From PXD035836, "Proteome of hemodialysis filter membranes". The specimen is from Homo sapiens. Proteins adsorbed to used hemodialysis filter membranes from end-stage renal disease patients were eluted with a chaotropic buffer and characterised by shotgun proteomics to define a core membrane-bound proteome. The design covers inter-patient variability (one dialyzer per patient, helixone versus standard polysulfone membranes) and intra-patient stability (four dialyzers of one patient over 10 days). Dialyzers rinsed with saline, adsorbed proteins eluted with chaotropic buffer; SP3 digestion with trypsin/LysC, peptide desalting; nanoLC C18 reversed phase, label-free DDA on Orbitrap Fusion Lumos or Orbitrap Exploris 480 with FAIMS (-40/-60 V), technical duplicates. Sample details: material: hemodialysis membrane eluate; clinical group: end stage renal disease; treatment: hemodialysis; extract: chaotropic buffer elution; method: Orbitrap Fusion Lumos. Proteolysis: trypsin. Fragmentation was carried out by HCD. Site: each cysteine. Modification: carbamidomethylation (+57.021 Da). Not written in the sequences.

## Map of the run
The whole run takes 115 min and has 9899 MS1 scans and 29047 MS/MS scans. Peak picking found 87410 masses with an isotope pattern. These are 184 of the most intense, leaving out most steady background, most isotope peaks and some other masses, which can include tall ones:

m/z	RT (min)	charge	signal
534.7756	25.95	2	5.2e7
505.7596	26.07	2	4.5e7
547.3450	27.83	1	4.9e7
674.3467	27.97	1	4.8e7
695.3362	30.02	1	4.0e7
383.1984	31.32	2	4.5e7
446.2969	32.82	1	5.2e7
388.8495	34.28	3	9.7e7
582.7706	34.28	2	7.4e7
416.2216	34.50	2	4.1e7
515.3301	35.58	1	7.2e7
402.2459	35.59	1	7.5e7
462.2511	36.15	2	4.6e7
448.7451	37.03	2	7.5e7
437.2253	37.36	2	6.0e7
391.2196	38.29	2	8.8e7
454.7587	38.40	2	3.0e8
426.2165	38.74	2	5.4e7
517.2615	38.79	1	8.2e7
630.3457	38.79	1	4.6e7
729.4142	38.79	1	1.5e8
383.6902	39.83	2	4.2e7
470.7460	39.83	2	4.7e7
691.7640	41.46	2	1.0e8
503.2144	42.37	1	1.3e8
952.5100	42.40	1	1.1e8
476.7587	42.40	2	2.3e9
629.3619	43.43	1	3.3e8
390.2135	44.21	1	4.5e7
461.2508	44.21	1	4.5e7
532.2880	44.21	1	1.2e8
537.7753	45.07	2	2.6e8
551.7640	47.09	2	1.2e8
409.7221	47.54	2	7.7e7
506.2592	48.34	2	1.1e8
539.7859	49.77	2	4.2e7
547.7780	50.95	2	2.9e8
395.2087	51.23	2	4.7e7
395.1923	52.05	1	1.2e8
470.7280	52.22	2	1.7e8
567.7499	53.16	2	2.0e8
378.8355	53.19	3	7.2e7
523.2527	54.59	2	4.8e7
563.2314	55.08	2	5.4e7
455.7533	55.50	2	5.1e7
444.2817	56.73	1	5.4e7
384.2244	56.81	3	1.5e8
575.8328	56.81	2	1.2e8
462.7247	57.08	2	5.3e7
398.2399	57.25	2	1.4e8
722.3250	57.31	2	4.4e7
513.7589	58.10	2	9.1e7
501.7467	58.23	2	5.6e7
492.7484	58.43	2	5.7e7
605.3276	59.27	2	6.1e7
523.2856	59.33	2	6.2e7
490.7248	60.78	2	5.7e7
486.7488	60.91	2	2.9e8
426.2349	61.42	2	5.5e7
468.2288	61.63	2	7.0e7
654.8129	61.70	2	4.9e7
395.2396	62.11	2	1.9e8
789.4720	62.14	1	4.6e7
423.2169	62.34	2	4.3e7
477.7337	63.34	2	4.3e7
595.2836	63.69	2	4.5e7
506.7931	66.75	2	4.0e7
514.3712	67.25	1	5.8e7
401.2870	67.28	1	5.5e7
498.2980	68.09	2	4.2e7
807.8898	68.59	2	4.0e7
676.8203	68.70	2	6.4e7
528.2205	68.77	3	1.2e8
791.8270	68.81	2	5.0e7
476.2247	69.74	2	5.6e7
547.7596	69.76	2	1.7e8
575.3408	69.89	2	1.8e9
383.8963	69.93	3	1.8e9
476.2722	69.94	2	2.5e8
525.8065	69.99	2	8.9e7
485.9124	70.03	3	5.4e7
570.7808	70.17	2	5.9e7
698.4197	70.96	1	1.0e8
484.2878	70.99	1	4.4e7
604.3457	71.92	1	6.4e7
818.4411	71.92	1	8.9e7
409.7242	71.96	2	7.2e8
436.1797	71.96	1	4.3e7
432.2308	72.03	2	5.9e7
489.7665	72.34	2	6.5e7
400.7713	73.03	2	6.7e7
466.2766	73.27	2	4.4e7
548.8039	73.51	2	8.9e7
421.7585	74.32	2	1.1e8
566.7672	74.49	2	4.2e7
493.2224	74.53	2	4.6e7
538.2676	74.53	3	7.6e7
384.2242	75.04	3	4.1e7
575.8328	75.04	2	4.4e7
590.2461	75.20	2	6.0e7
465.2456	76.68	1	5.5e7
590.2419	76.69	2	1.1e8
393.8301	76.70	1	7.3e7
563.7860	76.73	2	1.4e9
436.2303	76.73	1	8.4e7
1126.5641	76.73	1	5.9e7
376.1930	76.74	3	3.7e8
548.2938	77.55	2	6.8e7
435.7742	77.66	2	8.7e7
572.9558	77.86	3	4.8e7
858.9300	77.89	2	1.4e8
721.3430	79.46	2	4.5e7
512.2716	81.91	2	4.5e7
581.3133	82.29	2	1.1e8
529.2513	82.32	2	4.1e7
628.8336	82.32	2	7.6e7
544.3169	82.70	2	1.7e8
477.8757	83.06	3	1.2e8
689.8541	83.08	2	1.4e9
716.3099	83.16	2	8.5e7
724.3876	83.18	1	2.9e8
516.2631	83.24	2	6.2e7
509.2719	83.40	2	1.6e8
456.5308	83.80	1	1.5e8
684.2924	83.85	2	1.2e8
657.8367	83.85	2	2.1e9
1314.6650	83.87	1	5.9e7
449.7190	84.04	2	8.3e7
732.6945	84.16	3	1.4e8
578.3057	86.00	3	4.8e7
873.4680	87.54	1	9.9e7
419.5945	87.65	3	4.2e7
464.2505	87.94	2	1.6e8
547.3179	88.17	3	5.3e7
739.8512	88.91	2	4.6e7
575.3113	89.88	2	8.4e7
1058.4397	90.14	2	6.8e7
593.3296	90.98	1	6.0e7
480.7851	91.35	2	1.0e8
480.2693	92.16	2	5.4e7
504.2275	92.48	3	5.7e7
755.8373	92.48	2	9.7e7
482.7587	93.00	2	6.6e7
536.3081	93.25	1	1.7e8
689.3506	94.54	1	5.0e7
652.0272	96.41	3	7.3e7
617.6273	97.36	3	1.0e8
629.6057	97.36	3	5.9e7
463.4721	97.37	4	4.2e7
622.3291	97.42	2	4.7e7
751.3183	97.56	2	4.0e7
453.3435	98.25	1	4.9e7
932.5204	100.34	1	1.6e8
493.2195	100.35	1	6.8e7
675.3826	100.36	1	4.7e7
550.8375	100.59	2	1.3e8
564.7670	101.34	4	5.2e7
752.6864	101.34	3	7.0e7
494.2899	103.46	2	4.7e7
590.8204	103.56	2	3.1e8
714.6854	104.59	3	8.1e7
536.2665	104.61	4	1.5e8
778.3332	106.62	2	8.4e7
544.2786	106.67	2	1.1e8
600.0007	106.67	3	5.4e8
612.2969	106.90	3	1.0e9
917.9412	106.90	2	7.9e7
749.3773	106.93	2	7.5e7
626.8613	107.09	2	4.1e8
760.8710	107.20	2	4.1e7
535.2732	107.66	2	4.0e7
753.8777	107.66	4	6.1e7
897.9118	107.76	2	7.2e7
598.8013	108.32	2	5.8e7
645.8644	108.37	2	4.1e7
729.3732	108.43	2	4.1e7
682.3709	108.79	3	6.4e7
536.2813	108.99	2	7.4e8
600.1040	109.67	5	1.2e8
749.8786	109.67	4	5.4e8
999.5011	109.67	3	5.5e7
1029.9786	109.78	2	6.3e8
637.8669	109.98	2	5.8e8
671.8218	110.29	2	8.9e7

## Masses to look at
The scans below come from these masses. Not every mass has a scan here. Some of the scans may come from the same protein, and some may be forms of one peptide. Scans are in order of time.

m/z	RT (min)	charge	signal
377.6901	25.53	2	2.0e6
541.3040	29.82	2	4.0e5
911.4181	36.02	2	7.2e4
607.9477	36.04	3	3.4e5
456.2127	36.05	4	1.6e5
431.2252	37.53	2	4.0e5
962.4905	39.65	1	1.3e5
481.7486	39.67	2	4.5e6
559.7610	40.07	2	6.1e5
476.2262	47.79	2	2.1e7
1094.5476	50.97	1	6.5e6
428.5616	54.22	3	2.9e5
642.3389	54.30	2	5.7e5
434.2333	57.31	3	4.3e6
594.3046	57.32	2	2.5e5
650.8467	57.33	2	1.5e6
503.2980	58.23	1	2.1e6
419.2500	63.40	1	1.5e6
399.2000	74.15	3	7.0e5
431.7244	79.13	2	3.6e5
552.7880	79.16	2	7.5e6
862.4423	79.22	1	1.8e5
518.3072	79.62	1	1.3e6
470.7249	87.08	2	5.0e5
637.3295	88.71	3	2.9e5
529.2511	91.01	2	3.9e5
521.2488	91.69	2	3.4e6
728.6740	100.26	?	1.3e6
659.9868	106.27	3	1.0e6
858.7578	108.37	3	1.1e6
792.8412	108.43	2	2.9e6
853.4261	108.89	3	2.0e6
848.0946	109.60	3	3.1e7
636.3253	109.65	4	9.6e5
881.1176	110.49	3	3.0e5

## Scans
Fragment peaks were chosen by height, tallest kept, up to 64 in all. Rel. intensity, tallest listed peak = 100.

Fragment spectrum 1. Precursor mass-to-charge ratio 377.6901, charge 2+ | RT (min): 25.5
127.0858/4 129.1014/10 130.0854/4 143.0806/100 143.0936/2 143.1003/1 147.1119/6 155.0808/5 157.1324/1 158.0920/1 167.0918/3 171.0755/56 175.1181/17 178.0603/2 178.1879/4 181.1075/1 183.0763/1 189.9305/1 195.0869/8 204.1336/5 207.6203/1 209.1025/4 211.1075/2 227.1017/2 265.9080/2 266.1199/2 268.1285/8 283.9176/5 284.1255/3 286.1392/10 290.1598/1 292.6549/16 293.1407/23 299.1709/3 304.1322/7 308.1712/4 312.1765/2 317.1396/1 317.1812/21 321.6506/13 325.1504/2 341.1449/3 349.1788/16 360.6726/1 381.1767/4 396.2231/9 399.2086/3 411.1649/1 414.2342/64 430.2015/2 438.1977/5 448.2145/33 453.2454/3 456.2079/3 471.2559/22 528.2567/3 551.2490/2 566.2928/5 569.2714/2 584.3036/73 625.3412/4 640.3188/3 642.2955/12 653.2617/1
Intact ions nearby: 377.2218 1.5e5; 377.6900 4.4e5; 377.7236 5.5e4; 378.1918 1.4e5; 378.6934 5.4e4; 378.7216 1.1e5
First choice: GP[+15.9949]P[+15.9949]GPP[+15.9949]GK
Assignment confidence: good
Close rivals: none
Source protein: Ficolin-2 (FCN2, Q15485) (or a close relative)
Peaks accounted for: 143.0806 (a2) | 584.3036 (y6) | 414.2342 (y4) | 171.0755 (b2) | 471.2559 (y5) | 317.1812 (y3) | 349.1788 (y7++) | 292.6549 (y6++) | 129.1014 (y1-H2O) | 396.2231 (y4-H2O) | 268.1285 (int. P[+15.9949]GP) | 147.1119 (y1) | 438.1977 (b5) | 155.0808 (int. GP) | 204.1336 (y2) | 127.0858 (int. GP-CO) | 381.1767 (int. P[+15.9949]P[+15.9949]GP) | 130.0854 (y1-NH3) | 299.1709 (y3-H2O) | 284.1255 (b3) | 341.1449 (b4) | 211.1075 (int. PP[+15.9949]) | 551.2490 (b6) | 325.1504 (int. GPP[+15.9949]G) | 227.1017 (int. P[+15.9949]P[+15.9949]) | 207.6203 (y4++)

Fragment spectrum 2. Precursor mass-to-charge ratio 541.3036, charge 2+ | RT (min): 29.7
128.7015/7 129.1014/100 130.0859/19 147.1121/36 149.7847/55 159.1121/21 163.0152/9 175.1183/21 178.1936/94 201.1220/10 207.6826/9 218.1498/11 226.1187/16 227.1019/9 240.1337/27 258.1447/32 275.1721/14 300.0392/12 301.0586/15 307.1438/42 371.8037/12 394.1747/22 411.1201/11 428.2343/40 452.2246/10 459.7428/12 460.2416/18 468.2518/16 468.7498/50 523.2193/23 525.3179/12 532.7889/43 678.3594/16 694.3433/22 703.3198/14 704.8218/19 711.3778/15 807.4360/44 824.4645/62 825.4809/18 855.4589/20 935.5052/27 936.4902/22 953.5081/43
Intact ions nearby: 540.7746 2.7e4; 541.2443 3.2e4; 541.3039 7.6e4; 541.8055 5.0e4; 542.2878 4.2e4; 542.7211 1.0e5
First choice: KEAVEHLQK
Assignment confidence: firm
Close rivals: none
Source protein: Apolipoprotein A-IV (APOA4, P06727)
Peaks accounted for: 129.1014 (y1-H2O) | 824.4645 (y7) | 468.7498 (y8-NH3++) | 807.4360 (b7) | 953.5081 (y8) | 532.7889 (prec-NH3++) | 147.1121 (y1) | 258.1447 (b2) | 240.1337 (b2-H2O) | 935.5052 (b8) | 694.3433 (b6) | 936.4902 (y8-NH3) | 130.0859 (y1-NH3) | 468.2518 (b8++) | 275.1721 (y2) | 525.3179 (y4) | 459.7428 (b8-NH3++)

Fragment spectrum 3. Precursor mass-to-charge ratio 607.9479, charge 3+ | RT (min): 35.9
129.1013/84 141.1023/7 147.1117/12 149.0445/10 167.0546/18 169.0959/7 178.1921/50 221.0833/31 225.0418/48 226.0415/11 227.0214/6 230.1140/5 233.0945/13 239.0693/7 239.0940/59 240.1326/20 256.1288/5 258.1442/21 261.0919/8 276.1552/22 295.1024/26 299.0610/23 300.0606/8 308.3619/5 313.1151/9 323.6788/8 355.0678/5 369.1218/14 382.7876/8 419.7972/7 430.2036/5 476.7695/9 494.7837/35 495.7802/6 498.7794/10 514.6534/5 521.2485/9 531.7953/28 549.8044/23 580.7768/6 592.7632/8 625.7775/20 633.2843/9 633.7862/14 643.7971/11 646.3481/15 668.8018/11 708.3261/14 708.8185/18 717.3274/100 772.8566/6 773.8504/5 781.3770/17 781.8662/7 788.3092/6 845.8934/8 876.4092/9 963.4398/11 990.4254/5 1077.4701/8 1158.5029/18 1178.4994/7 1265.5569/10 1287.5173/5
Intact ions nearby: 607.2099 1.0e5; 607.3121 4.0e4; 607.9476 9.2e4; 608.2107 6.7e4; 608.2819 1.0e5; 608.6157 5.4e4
First choice: MEKPASTNSDDVRDEK
Assignment confidence: firm
Close rivals: none
Source protein: Glucose-6-phosphate 1-dehydrogenase (G6PD, P11413)
Peaks accounted for: 717.3274 (y13++) | 129.1013 (y1-H2O) | 276.1552 (y2) | 258.1442 (y2-H2O) | 708.8185 (y13-NH3++) | 781.3770 (y14++) | 646.3481 (y5) | 633.7862 (y11++ iso1) | 708.3261 (y13-H2O++) | 233.0945 (a2) | 147.1117 (y1) | 963.4398 (y8) | 668.8018 (y12++) | 1265.5569 (y11) | 633.2843 (y11++) | 876.4092 (y7) | 845.8934 (y15++) | 323.6788 (y5++) | 261.0919 (b2) | 1077.4701 (y9) | 772.8566 (y14-NH3++) | 256.1288 (int. PAS) | 430.2036 (b8++) | 773.8504 (b14++)

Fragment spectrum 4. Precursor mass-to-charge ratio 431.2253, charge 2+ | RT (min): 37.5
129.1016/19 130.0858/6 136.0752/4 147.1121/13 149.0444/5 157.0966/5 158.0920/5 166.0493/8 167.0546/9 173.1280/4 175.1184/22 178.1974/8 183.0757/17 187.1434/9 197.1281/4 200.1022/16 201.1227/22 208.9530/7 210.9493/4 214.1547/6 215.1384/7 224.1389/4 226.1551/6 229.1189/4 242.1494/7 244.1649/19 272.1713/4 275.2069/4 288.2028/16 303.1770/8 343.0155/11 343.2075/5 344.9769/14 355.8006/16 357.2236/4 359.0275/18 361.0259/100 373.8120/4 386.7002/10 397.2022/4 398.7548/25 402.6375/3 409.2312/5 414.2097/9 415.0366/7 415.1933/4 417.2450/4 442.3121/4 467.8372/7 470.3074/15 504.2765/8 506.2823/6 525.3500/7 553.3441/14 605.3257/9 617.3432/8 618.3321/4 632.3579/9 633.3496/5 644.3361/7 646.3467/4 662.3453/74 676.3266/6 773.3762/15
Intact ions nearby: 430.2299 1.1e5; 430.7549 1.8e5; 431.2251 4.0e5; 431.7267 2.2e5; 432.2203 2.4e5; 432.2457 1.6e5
First choice: AQGTSELR
Assignment confidence: firm
Close rivals: none
Source protein: Ficolin-2 (FCN2, Q15485)
Peaks accounted for: 662.3453 (y6) | 175.1184 (y1) | 183.0757 (b2-NH3) | 200.1022 (b2) | 288.2028 (y2) | 773.3762 (y7-NH3) | 386.7002 (y7-H2O++) | 605.3257 (y5) | 504.2765 (y4) | 644.3361 (y6-H2O) | 158.0920 (y1-NH3) | 417.2450 (y3)

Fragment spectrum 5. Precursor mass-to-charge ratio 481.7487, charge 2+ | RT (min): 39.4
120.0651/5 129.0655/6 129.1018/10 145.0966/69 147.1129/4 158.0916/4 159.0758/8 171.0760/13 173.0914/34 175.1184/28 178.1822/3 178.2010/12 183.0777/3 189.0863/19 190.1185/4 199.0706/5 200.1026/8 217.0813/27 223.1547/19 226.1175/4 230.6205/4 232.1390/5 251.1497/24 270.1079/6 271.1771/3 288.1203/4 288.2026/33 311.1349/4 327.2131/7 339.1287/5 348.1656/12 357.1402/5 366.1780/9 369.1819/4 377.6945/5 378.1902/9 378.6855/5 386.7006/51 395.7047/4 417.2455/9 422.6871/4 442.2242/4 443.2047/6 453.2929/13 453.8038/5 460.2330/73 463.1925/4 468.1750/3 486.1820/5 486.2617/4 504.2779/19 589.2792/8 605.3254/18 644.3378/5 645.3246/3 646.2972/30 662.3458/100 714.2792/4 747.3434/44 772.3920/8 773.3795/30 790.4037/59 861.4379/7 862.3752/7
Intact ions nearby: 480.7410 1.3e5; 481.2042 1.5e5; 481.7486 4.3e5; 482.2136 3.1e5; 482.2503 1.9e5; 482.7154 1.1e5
Against scan 4, this peptide measures about 101.05 Da heavier. Recurring here: that scan's y1, y2, y3, y4, y5 and y6.
First choice: TAQGTSELR
Assignment confidence: firm
Close rivals: none
Source protein: Ficolin-2 (FCN2, Q15485)
Peaks accounted for: 662.3458 (y6) | 145.0966 (a2) | 790.4037 (y7) | 386.7006 (y7-H2O++) | 173.0914 (b2) | 288.2026 (y2) | 773.3795 (y7-NH3) | 175.1184 (y1) | 217.0813 (int. SE) | 504.2779 (y4) | 189.0863 (int. TS) | 605.3254 (y5) | 171.0760 (int. TS-H2O) | 417.2455 (y3) | 772.3920 (y7-H2O) | 200.1026 (int. AQ) | 159.0758 (int. GT) | 861.4379 (y8) | 644.3378 (y6-H2O) | 199.0706 (int. SE-H2O) | 395.7047 (y7++) | 158.0916 (y1-NH3) | 486.2617 (y4-H2O) | 271.1771 (y2-NH3) | 645.3246 (y6-NH3)

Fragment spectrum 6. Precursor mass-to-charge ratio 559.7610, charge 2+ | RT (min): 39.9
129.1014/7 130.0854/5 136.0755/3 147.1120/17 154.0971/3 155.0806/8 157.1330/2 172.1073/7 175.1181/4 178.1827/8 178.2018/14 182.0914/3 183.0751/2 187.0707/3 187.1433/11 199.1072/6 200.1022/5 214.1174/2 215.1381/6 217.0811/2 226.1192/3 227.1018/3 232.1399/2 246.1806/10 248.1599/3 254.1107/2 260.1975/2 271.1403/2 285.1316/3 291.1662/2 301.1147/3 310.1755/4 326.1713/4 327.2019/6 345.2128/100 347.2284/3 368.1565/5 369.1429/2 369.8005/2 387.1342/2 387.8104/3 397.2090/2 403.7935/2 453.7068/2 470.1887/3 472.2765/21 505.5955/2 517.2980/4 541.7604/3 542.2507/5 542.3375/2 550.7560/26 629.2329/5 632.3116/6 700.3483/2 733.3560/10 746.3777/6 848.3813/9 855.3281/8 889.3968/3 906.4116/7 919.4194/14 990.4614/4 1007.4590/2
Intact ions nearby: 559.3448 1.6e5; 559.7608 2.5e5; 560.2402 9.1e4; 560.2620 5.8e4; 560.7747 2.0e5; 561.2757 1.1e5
First choice: QAADTCPEVK
Assignment confidence: firm
Close rivals: none
Source protein: Ficolin-2 (FCN2, Q15485) (or a close relative)
Peaks accounted for: 550.7560 (prec-H2O++) | 472.2765 (y4) | 147.1120 (y1) | 919.4194 (y8) | 733.3560 (y6) | 246.1806 (y2) | 848.3813 (y7) | 855.3281 (b8-H2O) | 129.1014 (y1-H2O) | 172.1073 (a2) | 632.3116 (y5) | 200.1022 (b2) | 130.0854 (y1-NH3) | 368.1565 (b4-H2O) | 629.2329 (b6-H2O) | 326.1713 (int. PEV) | 990.4614 (y9) | 182.0914 (b2-H2O) | 470.1887 (b5-NH3) | 254.1107 (b3-NH3) | 183.0751 (b2-NH3) | 369.1429 (b4-NH3) | 387.1342 (int. CPE) | 271.1403 (b3)

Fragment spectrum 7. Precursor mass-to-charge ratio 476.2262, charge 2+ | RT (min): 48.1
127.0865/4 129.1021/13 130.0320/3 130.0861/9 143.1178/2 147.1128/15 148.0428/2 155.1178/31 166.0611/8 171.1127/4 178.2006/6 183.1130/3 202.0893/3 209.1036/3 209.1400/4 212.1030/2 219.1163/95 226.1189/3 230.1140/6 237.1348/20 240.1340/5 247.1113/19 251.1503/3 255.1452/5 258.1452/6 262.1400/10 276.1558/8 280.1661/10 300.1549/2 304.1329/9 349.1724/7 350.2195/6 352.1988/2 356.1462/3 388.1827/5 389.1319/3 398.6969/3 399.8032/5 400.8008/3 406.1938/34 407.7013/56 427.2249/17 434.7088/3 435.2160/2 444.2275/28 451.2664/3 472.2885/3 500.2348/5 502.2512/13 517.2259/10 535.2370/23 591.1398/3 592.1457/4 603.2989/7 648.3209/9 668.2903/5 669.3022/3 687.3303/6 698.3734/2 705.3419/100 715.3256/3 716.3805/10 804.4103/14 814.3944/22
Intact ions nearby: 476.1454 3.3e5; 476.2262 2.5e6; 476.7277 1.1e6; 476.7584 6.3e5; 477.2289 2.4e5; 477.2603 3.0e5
First choice: M[+15.9949]VGLEGSDK
Assignment confidence: firm
Close rivals: none
Source protein: Ficolin-2 (FCN2, Q15485)
Peaks accounted for: 705.3419 (y7) | 219.1163 (a2) | 406.1938 (y4) | 444.2275 (prec-CH4SO++) | 535.2370 (y5) | 247.1113 (b2) | 147.1128 (y1) | 804.4103 (y8) | 129.1021 (y1-H2O) | 517.2259 (y5-H2O) | 262.1400 (y2) | 304.1329 (b3) | 648.3209 (y6) | 130.0861 (y1-NH3) | 349.1724 (y3) | 687.3303 (y7-H2O) | 388.1827 (y4-H2O) | 240.1340 (b3-CH4SO) | 171.1127 (int. GL) | 183.1130 (b2-CH4SO) | 389.1319 (int. EGSD) | 143.1178 (int. GL-CO) | 300.1549 (int. GLE)
Likely interfering peptide: VHLTPEEK/2 at m/z 476.76, with 237.1348 (b2) | 276.1558 (y2) | 350.2195 (b3) | 451.2664 (b4) | 502.2512 (y4) | 603.2989 (y5) | 716.3805 (y6)

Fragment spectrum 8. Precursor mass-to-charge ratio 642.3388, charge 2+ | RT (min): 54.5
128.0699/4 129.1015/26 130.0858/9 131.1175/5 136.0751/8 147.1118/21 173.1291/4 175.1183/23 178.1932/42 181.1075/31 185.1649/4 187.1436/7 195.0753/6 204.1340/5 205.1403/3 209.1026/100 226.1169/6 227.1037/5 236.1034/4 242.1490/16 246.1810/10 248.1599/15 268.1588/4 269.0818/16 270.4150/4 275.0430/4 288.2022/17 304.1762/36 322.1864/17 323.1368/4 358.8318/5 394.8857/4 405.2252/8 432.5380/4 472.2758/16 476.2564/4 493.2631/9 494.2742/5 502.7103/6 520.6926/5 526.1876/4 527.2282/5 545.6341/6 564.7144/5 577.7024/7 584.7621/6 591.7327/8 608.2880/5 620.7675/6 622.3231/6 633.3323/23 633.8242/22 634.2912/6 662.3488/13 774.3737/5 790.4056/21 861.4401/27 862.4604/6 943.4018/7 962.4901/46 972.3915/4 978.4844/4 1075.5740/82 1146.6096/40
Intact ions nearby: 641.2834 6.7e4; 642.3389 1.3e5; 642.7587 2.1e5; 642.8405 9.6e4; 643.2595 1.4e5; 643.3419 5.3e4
Relative to scan 5, this peptide measures about 321.18 Da heavier. Recurring here: scan 5's y1, y2, y6, y7 and y8. Moved by the same mass: scan 5's b2 to 494.2742 (b5 here).
First choice: HALTAQGTSELR
Assignment confidence: firm
Close rivals: none
Source protein: Ficolin-2 (FCN2, Q15485)
Peaks accounted for: 209.1026 (b2) | 1075.5740 (y10) | 962.4901 (y9) | 1146.6096 (y11) | 304.1762 (b3-H2O) | 181.1075 (a2) | 861.4401 (y8) | 633.3323 (prec-H2O++) | 175.1183 (y1) | 633.8242 (prec-NH3++) | 790.4056 (y7) | 322.1864 (b3) | 288.2022 (y2) | 662.3488 (y6) | 405.2252 (b4-H2O) | 622.3231 (b6) | 494.2742 (b5) | 476.2564 (b5-H2O)

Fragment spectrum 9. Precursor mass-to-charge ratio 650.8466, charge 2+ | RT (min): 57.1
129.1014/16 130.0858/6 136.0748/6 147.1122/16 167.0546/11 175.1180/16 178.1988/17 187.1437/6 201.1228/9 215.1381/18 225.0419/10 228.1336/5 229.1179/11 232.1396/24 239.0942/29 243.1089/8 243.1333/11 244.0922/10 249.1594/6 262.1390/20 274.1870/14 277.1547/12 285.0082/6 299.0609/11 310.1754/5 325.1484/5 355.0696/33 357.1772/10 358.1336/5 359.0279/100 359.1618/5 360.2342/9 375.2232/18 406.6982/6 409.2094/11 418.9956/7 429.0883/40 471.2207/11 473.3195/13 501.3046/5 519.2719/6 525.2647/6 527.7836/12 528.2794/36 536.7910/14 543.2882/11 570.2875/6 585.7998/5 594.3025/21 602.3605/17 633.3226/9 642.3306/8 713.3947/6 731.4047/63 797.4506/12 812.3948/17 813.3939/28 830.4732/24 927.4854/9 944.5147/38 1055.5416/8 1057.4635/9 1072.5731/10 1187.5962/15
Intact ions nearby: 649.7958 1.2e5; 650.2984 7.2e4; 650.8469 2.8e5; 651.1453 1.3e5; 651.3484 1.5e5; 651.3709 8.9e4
First choice: IDQNVEELKGR
Assignment confidence: firm
Close rivals: none
Source protein: Apolipoprotein A-IV (APOA4, P06727)
Peaks accounted for: 731.4047 (y6) | 944.5147 (y8) | 528.2794 (y9-NH3++) | 232.1396 (y2) | 830.4732 (y7) | 594.3025 (y10++) | 215.1381 (int. EL-CO) | 602.3605 (y5) | 175.1180 (y1) | 1187.5962 (y10) | 536.7910 (y9++) | 473.3195 (y4) | 527.7836 (y9-H2O++) | 471.2207 (b4) | 229.1179 (b2) | 243.1333 (int. EL) | 357.1772 (b3) | 244.0922 (int. DQ) | 1072.5731 (y9) | 360.2342 (y3) | 201.1228 (a2) | 927.4854 (y8-NH3) | 1055.5416 (y9-NH3) | 243.1089 (int. QN) | 642.3306 (prec-NH3++) | 713.3947 (y6-H2O) | 570.2875 (b5) | 358.1336 (int. DQN)

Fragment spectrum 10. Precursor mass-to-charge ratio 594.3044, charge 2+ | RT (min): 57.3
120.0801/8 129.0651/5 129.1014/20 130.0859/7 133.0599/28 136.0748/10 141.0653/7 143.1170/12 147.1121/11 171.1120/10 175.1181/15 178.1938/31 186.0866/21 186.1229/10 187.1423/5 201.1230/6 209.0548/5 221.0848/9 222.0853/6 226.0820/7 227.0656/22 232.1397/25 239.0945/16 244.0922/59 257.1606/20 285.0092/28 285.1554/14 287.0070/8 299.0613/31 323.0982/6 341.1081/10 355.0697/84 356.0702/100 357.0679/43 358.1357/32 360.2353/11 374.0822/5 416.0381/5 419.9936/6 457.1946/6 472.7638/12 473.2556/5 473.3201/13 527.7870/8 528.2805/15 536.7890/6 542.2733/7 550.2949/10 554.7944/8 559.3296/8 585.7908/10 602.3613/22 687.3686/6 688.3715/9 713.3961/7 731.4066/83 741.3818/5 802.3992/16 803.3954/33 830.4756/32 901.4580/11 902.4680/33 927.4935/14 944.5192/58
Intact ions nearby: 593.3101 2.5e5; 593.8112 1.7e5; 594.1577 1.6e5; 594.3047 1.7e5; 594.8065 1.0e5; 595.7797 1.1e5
Against scan 9, this peptide measures about 113.08 Da lighter. The two peak together, so the shorter may have broken off the longer in the ion source. The peaks in common include that scan's y2, y3, y4, y5, y6, y7, y8 and y9++. Moved by the same mass: that scan's b3 to 244.0922 (b2 here), b4 to 358.1357 (b3 here).
First choice: DQNVEELKGR
Assignment confidence: firm
Close rivals: none
Source protein: Apolipoprotein A-IV (APOA4, P06727)
Peaks accounted for: 731.4066 (y6) | 244.0922 (b2) | 944.5192 (y8) | 830.4756 (y7) | 358.1357 (b3) | 232.1397 (y2) | 602.3613 (y5) | 227.0656 (b2-NH3) | 528.2805 (y9-NH3++) | 175.1181 (y1) | 927.4935 (y8-NH3) | 473.3201 (y4) | 472.7638 (y8++) | 360.2353 (y3) | 341.1081 (b3-NH3) | 585.7908 (prec-NH3++) | 527.7870 (y9-H2O++) | 226.0820 (b2-H2O) | 713.3961 (y6-H2O) | 536.7890 (y9++)

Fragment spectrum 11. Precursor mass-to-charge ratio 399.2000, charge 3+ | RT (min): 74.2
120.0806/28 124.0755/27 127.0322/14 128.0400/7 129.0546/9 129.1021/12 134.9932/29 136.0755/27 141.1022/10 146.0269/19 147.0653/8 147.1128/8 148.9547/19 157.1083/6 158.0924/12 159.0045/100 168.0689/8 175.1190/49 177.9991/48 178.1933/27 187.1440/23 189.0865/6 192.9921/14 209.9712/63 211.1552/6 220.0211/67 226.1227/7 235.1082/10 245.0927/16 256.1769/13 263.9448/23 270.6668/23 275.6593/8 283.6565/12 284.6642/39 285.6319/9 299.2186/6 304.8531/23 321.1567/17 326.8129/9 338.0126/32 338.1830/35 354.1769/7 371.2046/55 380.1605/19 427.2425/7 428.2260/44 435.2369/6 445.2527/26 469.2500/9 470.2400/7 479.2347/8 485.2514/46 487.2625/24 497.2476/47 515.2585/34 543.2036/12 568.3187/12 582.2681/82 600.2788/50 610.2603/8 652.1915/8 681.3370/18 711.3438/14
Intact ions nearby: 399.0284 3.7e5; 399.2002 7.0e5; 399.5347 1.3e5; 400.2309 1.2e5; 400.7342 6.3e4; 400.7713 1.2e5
First choice: RVDGSVD[-18.0106]FYR
Assignment confidence: tentative
Close rivals: RVDGS[-18.0106]VDFYR [speculative]
The site of the modification is ambiguous.
Source protein: Ficolin-2 (FCN2, Q15485)
Peaks accounted for, taking the likeliest candidate: 582.2681 (y4) | 371.2046 (b3) | 175.1190 (y1) | 497.2476 (b5-H2O) | 485.2514 (y3) | 428.2260 (b4) | 338.1830 (y2) | 515.2585 (b5) | 120.0806 (b2-NH3++) | 136.0755 (imm(Y)) | 487.2625 (a5) | 681.3370 (y5) | 321.1567 (y2-NH3) | 711.3438 (b7) | 256.1769 (b2) | 158.0924 (y1-NH3) | 354.1769 (b3-NH3) | 157.1083 (y1-H2O)

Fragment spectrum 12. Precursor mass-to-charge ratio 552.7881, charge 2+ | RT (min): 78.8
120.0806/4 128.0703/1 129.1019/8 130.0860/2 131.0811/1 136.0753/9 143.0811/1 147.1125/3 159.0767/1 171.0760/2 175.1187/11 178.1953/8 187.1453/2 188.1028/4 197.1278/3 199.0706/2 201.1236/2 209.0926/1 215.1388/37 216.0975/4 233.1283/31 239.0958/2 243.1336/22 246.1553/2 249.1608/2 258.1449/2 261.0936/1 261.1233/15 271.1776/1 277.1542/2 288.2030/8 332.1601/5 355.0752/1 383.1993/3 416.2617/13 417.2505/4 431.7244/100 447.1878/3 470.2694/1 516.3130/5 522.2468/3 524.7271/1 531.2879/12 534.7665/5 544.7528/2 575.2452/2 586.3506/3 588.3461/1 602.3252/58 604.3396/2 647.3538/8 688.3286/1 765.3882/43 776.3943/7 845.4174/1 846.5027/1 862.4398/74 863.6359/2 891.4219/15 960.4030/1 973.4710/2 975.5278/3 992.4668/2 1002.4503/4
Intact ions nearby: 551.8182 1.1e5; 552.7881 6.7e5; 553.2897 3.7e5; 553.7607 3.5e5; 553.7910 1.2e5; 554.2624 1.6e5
First choice: LEPYADQLR
Assignment confidence: firm
Close rivals: none
Source protein: Apolipoprotein A-IV (APOA4, P06727)
Peaks accounted for: 431.7244 (y7++) | 862.4398 (y7) | 602.3252 (y5) | 765.3882 (y6) | 215.1388 (a2) | 233.1283 (int. PY-CO) | 243.1336 (b2) | 261.1233 (int. PY) | 416.2617 (y3) | 531.2879 (y4) | 175.1187 (y1) | 136.0753 (imm(Y)) | 288.2030 (y2) | 332.1601 (int. PYA) | 447.1878 (int. PYAD) | 383.1993 (y6++) | 973.4710 (y8-H2O) | 575.2452 (int. PYADQ) | 845.4174 (y7-NH3) | 688.3286 (int. PYADQL) | 271.1776 (y2-NH3)

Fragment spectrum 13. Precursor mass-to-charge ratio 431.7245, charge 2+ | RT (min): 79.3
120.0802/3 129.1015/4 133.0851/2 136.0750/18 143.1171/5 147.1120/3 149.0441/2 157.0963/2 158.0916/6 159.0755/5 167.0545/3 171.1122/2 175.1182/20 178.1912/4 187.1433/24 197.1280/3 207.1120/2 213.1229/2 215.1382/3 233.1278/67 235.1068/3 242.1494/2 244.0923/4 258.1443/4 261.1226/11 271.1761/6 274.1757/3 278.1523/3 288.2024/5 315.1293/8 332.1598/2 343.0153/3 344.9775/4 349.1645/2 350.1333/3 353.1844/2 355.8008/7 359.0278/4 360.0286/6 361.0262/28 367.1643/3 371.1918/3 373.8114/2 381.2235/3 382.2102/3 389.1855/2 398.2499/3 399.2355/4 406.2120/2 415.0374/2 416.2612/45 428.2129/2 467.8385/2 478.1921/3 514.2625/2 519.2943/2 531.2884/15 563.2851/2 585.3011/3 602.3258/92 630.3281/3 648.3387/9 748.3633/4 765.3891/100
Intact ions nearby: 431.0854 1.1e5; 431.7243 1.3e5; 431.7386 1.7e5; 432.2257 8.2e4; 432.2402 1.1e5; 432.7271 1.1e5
Relative to scan 12, this peptide measures about 242.13 Da lighter. The peaks in common include scan 12's y1, y2, y3, y4, y5 and y6.
First choice: PYADQLR
Assignment confidence: firm
Close rivals: none
Source protein: Apolipoprotein A-IV (APOA4, P06727)
Peaks accounted for: 765.3891 (y6) | 602.3258 (y5) | 233.1278 (a2) | 416.2612 (y3) | 175.1182 (y1) | 136.0750 (imm(Y)) | 531.2884 (y4) | 261.1226 (b2) | 315.1293 (int. ADQ) | 271.1761 (y2-NH3) | 158.0916 (y1-NH3) | 288.2024 (y2) | 748.3633 (y6-NH3) | 244.0923 (int. DQ) | 399.2355 (y3-NH3) | 235.1068 (int. YA) | 585.3011 (y5-NH3) | 398.2499 (y3-H2O) | 350.1333 (int. YAD) | 478.1921 (int. YADQ) | 332.1598 (b3) | 514.2625 (y4-NH3) | 242.1494 (int. QL) | 207.1120 (int. YA-CO) | 428.2129 (int. ADQL)

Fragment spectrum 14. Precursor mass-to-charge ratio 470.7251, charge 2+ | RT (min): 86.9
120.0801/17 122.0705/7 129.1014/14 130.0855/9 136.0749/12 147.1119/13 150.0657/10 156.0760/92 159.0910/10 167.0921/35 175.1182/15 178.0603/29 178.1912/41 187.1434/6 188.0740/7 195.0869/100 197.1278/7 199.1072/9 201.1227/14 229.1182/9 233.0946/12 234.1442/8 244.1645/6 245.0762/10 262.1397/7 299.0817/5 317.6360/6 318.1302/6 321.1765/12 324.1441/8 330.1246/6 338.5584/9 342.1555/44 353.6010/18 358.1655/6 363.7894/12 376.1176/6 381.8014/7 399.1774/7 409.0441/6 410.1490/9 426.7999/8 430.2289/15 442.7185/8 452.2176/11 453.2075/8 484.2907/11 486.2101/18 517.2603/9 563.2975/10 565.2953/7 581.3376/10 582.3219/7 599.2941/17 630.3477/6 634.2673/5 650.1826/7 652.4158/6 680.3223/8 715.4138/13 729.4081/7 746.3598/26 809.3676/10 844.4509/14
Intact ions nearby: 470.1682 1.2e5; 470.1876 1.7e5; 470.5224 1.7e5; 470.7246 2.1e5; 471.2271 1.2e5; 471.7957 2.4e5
First choice: GHFLSGWH
Assignment confidence: firm
Close rivals: none
Source protein: Ficolin-2 (FCN2, Q15485)
Peaks accounted for: 195.0869 (b2) | 156.0760 (y1) | 342.1555 (b3) | 167.0921 (a2) | 746.3598 (y6) | 486.2101 (y4) | 599.2941 (b6) | 120.0801 (imm(F)) | 201.1227 (int. LS) | 159.0910 (imm(W)) | 324.1441 (b3-H2O) | 399.1774 (y3)

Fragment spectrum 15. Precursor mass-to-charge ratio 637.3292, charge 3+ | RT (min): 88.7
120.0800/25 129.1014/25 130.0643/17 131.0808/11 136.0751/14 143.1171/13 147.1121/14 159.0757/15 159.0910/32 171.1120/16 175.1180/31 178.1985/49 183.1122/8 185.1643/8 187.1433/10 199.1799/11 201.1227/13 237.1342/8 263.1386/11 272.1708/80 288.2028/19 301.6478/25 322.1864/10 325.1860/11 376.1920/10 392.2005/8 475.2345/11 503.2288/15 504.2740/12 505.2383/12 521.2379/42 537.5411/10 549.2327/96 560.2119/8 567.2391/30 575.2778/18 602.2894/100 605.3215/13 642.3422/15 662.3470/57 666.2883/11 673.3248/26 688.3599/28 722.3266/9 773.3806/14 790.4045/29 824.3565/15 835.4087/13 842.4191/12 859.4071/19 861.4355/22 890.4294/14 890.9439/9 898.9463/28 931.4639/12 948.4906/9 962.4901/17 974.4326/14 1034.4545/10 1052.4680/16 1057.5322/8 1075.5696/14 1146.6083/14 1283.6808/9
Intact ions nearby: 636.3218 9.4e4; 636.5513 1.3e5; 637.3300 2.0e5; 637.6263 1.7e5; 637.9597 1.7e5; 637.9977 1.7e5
Relative to scan 8, the neutral mass is about 626.30 Da heavier. Shared peaks include scan 8's y1, y2, y6, y7, y8, y9, y10 and y11. Moved by the same mass: that scan's b2 to 835.4087 (b8 here), b3 to 948.4906 (b9 here).
First choice: LGNDNIHALTAQGTSELR
Assignment confidence: firm
Close rivals: none
Source protein: Ficolin-2 (FCN2, Q15485)
Peaks accounted for: 662.3470 (y6) | 175.1180 (y1) | 790.4045 (y7) | 898.9463 (y17++) | 861.4355 (y8) | 288.2028 (y2) | 962.4901 (y9) | 171.1120 (b2) | 642.3422 (y12++) | 1075.5696 (y10) | 1146.6083 (y11) | 890.4294 (y17-NH3++) | 773.3806 (y7-NH3) | 143.1171 (a2) | 605.3215 (y5) | 835.4087 (b8) | 504.2740 (y4) | 931.4639 (b9-NH3) | 322.1864 (int. IHA) | 948.4906 (b9) | 1283.6808 (y12)

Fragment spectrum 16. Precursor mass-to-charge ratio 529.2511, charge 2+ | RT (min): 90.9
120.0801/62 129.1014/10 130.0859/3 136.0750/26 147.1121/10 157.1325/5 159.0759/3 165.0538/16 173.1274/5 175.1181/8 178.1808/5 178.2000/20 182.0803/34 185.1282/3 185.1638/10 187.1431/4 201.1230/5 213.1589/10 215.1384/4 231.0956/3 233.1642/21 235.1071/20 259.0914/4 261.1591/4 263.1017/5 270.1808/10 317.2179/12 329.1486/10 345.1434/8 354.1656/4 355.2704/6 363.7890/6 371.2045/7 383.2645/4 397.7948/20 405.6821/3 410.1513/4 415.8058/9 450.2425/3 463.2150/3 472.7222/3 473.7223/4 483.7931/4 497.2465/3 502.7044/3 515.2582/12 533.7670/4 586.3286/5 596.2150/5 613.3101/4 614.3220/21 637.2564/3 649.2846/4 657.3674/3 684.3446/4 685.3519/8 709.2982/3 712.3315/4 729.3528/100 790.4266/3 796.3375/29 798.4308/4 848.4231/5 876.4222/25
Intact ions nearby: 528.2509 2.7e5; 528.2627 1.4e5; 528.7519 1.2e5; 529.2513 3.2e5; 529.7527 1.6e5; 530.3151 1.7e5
First choice: RVDGSVDFY
Assignment confidence: firm
Close rivals: none
Source protein: Ficolin-2 (FCN2, Q15485)
Peaks accounted for: 729.3528 (b7) | 120.0801 (imm(F)) | 182.0803 (y1) | 136.0750 (imm(Y)) | 876.4222 (b8) | 614.3220 (b6) | 235.1071 (int. DF-CO) | 515.2582 (b5) | 329.1486 (y2) | 371.2045 (b3) | 263.1017 (int. DF) | 848.4231 (a8) | 586.3286 (a6) | 712.3315 (b7-NH3) | 497.2465 (b5-H2O)

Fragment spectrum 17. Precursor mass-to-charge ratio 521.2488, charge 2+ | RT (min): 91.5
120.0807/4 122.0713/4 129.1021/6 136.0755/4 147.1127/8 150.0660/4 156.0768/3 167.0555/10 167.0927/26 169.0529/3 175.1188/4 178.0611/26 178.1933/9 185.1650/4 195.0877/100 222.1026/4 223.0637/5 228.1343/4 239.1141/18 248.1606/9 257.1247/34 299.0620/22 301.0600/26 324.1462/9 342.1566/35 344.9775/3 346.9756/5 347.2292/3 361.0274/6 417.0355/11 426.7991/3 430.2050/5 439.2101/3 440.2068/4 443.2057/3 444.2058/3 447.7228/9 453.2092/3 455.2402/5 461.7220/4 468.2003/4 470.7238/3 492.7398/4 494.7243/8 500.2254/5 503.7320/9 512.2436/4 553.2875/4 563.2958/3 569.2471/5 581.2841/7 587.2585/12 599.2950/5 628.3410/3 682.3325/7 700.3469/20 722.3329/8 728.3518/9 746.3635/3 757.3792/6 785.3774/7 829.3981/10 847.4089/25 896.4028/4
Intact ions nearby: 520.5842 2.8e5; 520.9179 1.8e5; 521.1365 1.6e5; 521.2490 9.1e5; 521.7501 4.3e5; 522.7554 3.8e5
Against scan 14, this peptide measures about 101.05 Da heavier. Recurring here: that scan's b2, b3 and b6. Shifted by that mass: scan 14's y1 to 257.1247 (y2 here), y3 to 500.2254 (y4 here), y4 to 587.2585 (y5 here), y6 to 847.4089 (y7 here).
First choice: GHFLSGWHT
Assignment confidence: firm
Close rivals: none
Source protein: Ficolin-2 (FCN2, Q15485)
Peaks accounted for: 195.0877 (b2) | 342.1566 (b3) | 257.1247 (y2) | 167.0927 (a2) | 847.4089 (y7) | 700.3469 (y6) | 239.1141 (y2-H2O) | 587.2585 (y5) | 829.3981 (y7-H2O) | 324.1462 (b3-H2O) | 785.3774 (b7) | 682.3325 (y6-H2O) | 581.2841 (b6-H2O) | 757.3792 (a7) | 569.2471 (y5-H2O) | 599.2950 (b6) | 455.2402 (b4) | 500.2254 (y4) | 461.7220 (b8++) | 512.2436 (prec-H2O++) | 468.2003 (int. SGWH) | 120.0807 (imm(F)) | 492.7398 (y8++) | 443.2057 (y3)

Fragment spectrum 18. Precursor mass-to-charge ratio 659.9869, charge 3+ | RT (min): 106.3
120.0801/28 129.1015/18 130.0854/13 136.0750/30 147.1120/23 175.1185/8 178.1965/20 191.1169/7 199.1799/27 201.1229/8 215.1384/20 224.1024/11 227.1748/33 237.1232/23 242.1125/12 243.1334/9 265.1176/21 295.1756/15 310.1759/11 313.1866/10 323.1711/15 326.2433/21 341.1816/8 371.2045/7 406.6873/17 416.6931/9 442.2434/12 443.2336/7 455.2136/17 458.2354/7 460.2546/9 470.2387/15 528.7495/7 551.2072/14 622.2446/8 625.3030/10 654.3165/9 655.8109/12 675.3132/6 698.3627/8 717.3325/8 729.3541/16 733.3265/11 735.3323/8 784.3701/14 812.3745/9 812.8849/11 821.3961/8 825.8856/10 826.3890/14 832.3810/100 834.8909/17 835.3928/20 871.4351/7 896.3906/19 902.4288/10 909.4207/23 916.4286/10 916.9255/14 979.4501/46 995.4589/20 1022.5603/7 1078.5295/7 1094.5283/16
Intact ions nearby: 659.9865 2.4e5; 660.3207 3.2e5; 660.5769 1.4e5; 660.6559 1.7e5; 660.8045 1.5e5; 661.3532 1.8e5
First choice: RVDGSVDFYRDWATYK
Assignment confidence: good
Close rivals: none
Source protein: Ficolin-2 (FCN2, Q15485)
Peaks accounted for: 136.0750 (imm(Y)) | 120.0801 (b2-NH3++) | 147.1120 (y1) | 835.3928 (b14++ iso1) | 129.1015 (y1-H2O) | 834.8909 (b14++) | 729.3541 (b7) | 470.2387 (y7++) | 826.3890 (b14-NH3++) | 784.3701 (b13++) | 916.9255 (b15++ iso1) | 130.0854 (y1-NH3) | 655.8109 (b11++) | 310.1759 (y2) | 902.4288 (y15-H2O++) | 625.3030 (y9++) | 825.8856 (b14-H2O++) | 916.4286 (b15++) | 654.3165 (prec-NH3+++) | 371.2045 (b3)

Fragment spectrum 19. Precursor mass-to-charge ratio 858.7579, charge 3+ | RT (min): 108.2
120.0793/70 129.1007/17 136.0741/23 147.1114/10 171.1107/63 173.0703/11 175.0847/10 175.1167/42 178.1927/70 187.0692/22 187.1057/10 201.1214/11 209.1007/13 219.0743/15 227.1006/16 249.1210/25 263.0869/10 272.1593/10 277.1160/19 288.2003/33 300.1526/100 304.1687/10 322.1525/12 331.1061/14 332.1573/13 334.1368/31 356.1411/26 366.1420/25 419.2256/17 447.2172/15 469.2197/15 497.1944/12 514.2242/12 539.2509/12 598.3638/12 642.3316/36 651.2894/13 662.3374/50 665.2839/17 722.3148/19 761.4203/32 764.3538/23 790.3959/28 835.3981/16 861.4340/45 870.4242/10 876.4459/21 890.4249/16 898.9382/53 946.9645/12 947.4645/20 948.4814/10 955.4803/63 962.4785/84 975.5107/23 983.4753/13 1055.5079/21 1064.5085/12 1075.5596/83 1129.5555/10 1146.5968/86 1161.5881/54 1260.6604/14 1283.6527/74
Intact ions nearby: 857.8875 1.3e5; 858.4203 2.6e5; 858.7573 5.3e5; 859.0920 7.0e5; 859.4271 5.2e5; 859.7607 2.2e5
Against scan 15, the neutral mass is about 664.29 Da heavier. Shared peaks include that scan's y7, y8, y9, y10, y11, y12, y12++ and y17++.
First choice: LGEFW[+31.9898]LGNDNIHALTAQGTSELR
Assignment confidence: good
Close rivals: none
Source protein: Ficolin-2 (FCN2, Q15485)
Peaks accounted for: 300.1526 (b3) | 1146.5968 (y11) | 962.4785 (y9) | 1075.5596 (y10) | 1283.6527 (y12) | 120.0793 (imm(F)) | 171.1107 (b2) | 955.4803 (y18++) | 898.9382 (y17++) | 662.3374 (y6) | 861.4340 (y8) | 175.1167 (y1) | 642.3316 (y12++) | 288.2003 (y2) | 334.1368 (int. GEF) | 790.3959 (y7) | 249.1210 (int. EF-CO) | 366.1420 (int. FW[+31.9898]) | 187.0692 (int. GE) | 1055.5079 (y19-H2O++) | 947.4645 (y18-NH3++ iso1) | 277.1160 (int. EF) | 419.2256 (a4) | 665.2839 (b5) | 890.4249 (y17-NH3++) | 447.2172 (b4) | 209.1007 (int. HA) | 332.1573 (int. W[+31.9898]L) | 946.9645 (y18-NH3++) | 1064.5085 (y19++) | 272.1593 (a3) | 870.4242 (y16++)

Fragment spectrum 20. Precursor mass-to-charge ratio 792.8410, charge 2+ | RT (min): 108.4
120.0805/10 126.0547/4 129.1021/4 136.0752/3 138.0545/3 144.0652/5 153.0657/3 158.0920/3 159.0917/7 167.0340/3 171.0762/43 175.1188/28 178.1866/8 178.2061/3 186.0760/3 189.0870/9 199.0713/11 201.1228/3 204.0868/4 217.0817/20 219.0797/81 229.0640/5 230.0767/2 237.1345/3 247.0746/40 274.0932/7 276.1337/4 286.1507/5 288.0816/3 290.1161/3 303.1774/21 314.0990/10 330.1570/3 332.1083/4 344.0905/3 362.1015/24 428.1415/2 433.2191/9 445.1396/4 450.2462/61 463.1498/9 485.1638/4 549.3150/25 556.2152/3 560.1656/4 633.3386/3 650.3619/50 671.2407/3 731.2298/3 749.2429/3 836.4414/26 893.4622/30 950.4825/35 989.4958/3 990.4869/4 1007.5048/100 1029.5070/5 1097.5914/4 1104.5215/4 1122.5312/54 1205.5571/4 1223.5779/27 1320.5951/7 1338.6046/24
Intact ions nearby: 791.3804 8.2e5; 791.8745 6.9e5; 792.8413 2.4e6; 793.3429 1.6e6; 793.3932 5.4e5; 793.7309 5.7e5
First choice: DMDTDGGGWTVFQR
Assignment confidence: firm
Close rivals: none
Source protein: Ficolin-2 (FCN2, Q15485) (or a close relative)
Peaks accounted for: 1007.5048 (y9) | 219.0797 (a2) | 450.2462 (y3) | 1122.5312 (y10) | 650.3619 (y5) | 247.0746 (b2) | 950.4825 (y8) | 893.4622 (y7) | 175.1188 (y1) | 1223.5779 (y11) | 836.4414 (y6) | 549.3150 (y4) | 1338.6046 (y12) | 362.1015 (b3) | 303.1774 (y2) | 217.0817 (int. DT) | 199.0713 (int. DT-H2O) | 314.0990 (int. DTD-H2O) | 120.0805 (imm(F)) | 463.1498 (b4) | 433.2191 (y3-NH3) | 189.0870 (int. DT-CO) | 159.0917 (imm(W)) | 1320.5951 (y12-H2O) | 229.0640 (b2-H2O) | 286.1507 (y2-NH3) | 332.1083 (int. DTD) | 445.1396 (b4-H2O) | 276.1337 (int. FQ) | 1104.5215 (y10-H2O) | 990.4869 (y9-NH3) | 560.1656 (b5-H2O) | 344.0905 (b3-H2O) | 749.2429 (b8) | 731.2298 (b8-H2O) | 633.3386 (y5-NH3) | 201.1228 (int. TV) | 989.4958 (y9-H2O) | 158.0920 (y1-NH3) | 230.0767 (int. DGG)

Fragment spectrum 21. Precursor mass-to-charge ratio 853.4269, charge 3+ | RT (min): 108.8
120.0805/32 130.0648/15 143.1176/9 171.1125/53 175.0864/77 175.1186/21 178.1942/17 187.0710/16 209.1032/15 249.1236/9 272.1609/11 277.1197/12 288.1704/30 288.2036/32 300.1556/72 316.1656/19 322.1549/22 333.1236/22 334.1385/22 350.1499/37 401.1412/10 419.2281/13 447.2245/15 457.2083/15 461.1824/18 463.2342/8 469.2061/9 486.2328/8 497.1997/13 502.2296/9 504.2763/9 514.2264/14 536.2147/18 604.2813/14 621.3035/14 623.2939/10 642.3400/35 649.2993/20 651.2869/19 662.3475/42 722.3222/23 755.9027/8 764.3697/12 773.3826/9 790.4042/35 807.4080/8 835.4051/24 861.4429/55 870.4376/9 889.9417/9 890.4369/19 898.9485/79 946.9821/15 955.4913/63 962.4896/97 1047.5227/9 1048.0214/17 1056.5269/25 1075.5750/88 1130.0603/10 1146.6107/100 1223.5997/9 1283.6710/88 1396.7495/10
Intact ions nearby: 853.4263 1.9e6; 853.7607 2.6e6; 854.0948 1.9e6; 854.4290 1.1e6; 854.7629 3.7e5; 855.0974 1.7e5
Against scan 19, the neutral mass is about 15.99 Da lighter. The peaks in common include scan 19's y9, y10, y11, y12, y12++, y16++, y17++ and y18++. Shifted by that mass, divided by the ion's charge: that scan's b5 to 649.2993, y19++ to 1056.5269.
First choice: LGEFW[+15.9949]LGNDNIHALTAQGTSELR
Assignment confidence: good
Close rivals: none
Source protein: Ficolin-2 (FCN2, Q15485)
Peaks accounted for: 1146.6107 (y11) | 962.4896 (y9) | 1283.6710 (y12) | 1075.5750 (y10) | 898.9485 (y17++) | 300.1556 (b3) | 955.4913 (y18++) | 861.4429 (y8) | 171.1125 (b2) | 662.3475 (y6) | 350.1499 (int. FW[+15.9949]) | 642.3400 (y12++) | 790.4042 (y7) | 288.2036 (y2) | 120.0805 (imm(F)) | 288.1704 (int. W[+15.9949]L-CO) | 1056.5269 (y19++) | 334.1385 (int. GEF) | 322.1549 (int. FW[+15.9949]-CO) | 175.1186 (y1) | 649.2993 (b5) | 316.1656 (int. W[+15.9949]L) | 890.4369 (y17-NH3++) | 536.2147 (int. GEFW[+15.9949]) | 1048.0214 (y19-NH3++) | 187.0710 (int. GE) | 209.1032 (int. HA) | 447.2245 (b4) | 946.9821 (y18-NH3++) | 621.3035 (a5) | 419.2281 (a4) | 277.1197 (int. EF) | 272.1609 (a3) | 401.1412 (int. GNDN) | 1130.0603 (y20++) | 1396.7495 (y13) | 1047.5227 (y19-H2O++) | 889.9417 (y17-H2O++) | 143.1176 (a2) | 870.4376 (y16++) | 773.3826 (y7-NH3) | 249.1236 (int. EF-CO) | 504.2763 (y4) | 463.2342 (int. FW[+15.9949]L) | 755.9027 (y14++)

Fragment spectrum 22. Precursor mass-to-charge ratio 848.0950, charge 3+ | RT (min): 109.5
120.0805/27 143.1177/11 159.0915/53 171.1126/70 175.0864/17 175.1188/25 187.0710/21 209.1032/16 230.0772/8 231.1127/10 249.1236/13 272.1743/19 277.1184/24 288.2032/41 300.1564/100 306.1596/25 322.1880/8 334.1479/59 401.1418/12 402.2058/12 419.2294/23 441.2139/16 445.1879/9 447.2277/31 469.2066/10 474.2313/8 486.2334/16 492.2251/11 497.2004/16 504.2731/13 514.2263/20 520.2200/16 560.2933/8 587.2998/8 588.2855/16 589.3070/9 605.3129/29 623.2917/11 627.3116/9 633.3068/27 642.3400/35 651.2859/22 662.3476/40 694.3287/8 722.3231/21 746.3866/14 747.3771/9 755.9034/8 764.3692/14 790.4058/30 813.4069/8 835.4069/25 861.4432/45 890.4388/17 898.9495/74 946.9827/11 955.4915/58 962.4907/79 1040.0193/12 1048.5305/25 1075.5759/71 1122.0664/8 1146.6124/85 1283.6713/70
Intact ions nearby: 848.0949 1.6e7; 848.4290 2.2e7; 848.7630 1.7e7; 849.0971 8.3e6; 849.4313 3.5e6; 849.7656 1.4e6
Relative to scan 21, the neutral mass is about 16.00 Da lighter. The peaks in common include that scan's y9, y10, y11, y12, y12++, y14++, y17++ and y18++. Moved by the same mass, divided by the ion's charge: that scan's b5 to 633.3068, y19++ to 1048.5305, y20++ to 1122.0664.
First choice: LGEFWLGNDNIHALTAQGTSELR
Assignment confidence: firm
Close rivals: none
Source protein: Ficolin-2 (FCN2, Q15485)
Peaks accounted for: 300.1564 (b3) | 1146.6124 (y11) | 962.4907 (y9) | 898.9495 (y17++) | 1075.5759 (y10) | 1283.6713 (y12) | 171.1126 (b2) | 955.4915 (y18++) | 159.0915 (imm(W)) | 861.4432 (y8) | 288.2032 (y2) | 662.3476 (y6) | 642.3400 (y12++) | 447.2277 (b4) | 790.4058 (y7) | 605.3129 (a5) | 633.3068 (b5) | 120.0805 (imm(F)) | 175.1188 (y1) | 1048.5305 (y19++) | 277.1184 (int. EF) | 419.2294 (a4) | 187.0710 (int. GE) | 890.4388 (y17-NH3++) | 209.1032 (int. HA) | 520.2200 (int. GEFW) | 746.3866 (b6) | 504.2731 (y4) | 249.1236 (int. EF-CO) | 401.1418 (int. GNDN) | 1040.0193 (y19-NH3++) | 946.9827 (y18-NH3++) | 143.1177 (a2) | 230.0772 (int. ND) | 755.9034 (y14++) | 322.1880 (int. IHA) | 1122.0664 (y20++)

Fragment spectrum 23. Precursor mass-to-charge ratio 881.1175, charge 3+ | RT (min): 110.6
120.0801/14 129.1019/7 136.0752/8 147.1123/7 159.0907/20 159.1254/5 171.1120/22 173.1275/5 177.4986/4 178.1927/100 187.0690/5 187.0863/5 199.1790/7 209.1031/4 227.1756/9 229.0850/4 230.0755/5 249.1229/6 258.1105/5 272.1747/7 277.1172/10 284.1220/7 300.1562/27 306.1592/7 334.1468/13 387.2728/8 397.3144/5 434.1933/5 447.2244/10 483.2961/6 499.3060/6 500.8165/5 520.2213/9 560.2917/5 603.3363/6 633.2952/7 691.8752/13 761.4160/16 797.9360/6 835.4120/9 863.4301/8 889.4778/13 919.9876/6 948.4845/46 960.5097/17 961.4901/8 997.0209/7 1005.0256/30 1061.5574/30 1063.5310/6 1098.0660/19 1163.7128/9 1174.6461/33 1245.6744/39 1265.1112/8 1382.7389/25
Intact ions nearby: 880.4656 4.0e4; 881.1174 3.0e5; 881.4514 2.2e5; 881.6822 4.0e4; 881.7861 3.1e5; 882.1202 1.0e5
Relative to scan 22, this peptide measures about 99.07 Da heavier. Recurring here: that scan's b2, b3, b4 and b5. Shifted by that mass: that scan's y2 to 387.2728 (y3 here), y6 to 761.4160 (y7 here), y7 to 889.4778 (y8 here), y8 to 960.5097 (y9 here), y9 to 1061.5574 (y10 here).
First choice: LGEFWLGNDNIHALTAQGTSELRV
Assignment confidence: firm
Close rivals: none
Source protein: Ficolin-2 (FCN2, Q15485)
Peaks accounted for: 948.4845 (y18++) | 1245.6744 (y12) | 1174.6461 (y11) | 1005.0256 (y19++) | 1061.5574 (y10) | 300.1562 (b3) | 1382.7389 (y13) | 171.1120 (b2) | 159.0907 (imm(W)) | 1098.0660 (y20++) | 960.5097 (y9) | 761.4160 (y7) | 120.0801 (imm(F)) | 889.4778 (y8) | 691.8752 (y13++) | 447.2244 (b4) | 277.1172 (int. EF) | 520.2213 (int. GEFW) | 387.2728 (y3) | 633.2952 (b5) | 249.1229 (int. EF-CO) | 1063.5310 (b20++) | 230.0755 (int. ND) | 209.1031 (int. HA)

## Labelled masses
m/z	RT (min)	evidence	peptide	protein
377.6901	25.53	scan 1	GP[+15.9949]P[+15.9949]GPP[+15.9949]GK	FCN2 (or a close relative)
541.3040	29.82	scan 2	KEAVEHLQK	APOA4
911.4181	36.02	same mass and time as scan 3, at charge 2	MEKPASTNSDDVRDEK	G6PD
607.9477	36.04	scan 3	MEKPASTNSDDVRDEK	G6PD
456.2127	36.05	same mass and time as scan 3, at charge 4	MEKPASTNSDDVRDEK	G6PD
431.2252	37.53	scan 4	AQGTSELR	FCN2
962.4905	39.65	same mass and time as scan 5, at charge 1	TAQGTSELR	FCN2
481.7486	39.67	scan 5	TAQGTSELR	FCN2
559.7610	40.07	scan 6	QAADTCPEVK	FCN2 (or a close relative)
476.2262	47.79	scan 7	M[+15.9949]VGLEGSDK	FCN2
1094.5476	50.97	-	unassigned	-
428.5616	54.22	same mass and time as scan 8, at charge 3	HALTAQGTSELR	FCN2
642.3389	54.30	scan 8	HALTAQGTSELR	FCN2
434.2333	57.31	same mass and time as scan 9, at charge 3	IDQNVEELKGR	APOA4
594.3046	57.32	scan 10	DQNVEELKGR	APOA4
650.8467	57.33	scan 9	IDQNVEELKGR	APOA4
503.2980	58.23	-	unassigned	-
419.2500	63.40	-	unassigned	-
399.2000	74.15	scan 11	RVDGSVD[-18.0106]FYR (site uncertain)	FCN2
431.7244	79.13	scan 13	PYADQLR	APOA4
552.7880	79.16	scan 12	LEPYADQLR	APOA4
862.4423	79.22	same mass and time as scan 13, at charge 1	PYADQLR	APOA4
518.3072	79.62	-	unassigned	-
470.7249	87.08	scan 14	GHFLSGWH	FCN2
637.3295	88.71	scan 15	LGNDNIHALTAQGTSELR	FCN2
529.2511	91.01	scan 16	RVDGSVDFY	FCN2
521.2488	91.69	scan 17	GHFLSGWHT	FCN2
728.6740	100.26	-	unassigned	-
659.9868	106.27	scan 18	RVDGSVDFYRDWATYK	FCN2
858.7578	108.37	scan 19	LGEFW[+31.9898]LGNDNIHALTAQGTSELR	FCN2
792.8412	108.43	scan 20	DMDTDGGGWTVFQR	FCN2 (or a close relative)
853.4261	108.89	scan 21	LGEFW[+15.9949]LGNDNIHALTAQGTSELR	FCN2
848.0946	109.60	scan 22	LGEFWLGNDNIHALTAQGTSELR	FCN2
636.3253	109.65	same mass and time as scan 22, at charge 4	LGEFWLGNDNIHALTAQGTSELR	FCN2
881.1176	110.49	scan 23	LGEFWLGNDNIHALTAQGTSELRV	FCN2

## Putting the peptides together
- Scans 1, 4, 5, 6, 7, 8, 11, 14, 15, 16, 17, 18, 19, 20, 21, 22 and 23: 15 peptides of Ficolin-2 (FCN2, Q15485). These scans cover residues 27-45, 75-82, 112-120, 134-163 and 170-193 of its 313 residues. 3 of the peptides could also come from a close relative.
- Scans 2, 9, 10, 12 and 13: 5 peptides of Apolipoprotein A-IV (APOA4, P06727). These scans cover residues 43-51, 135-143 and 190-200 of its 396 residues.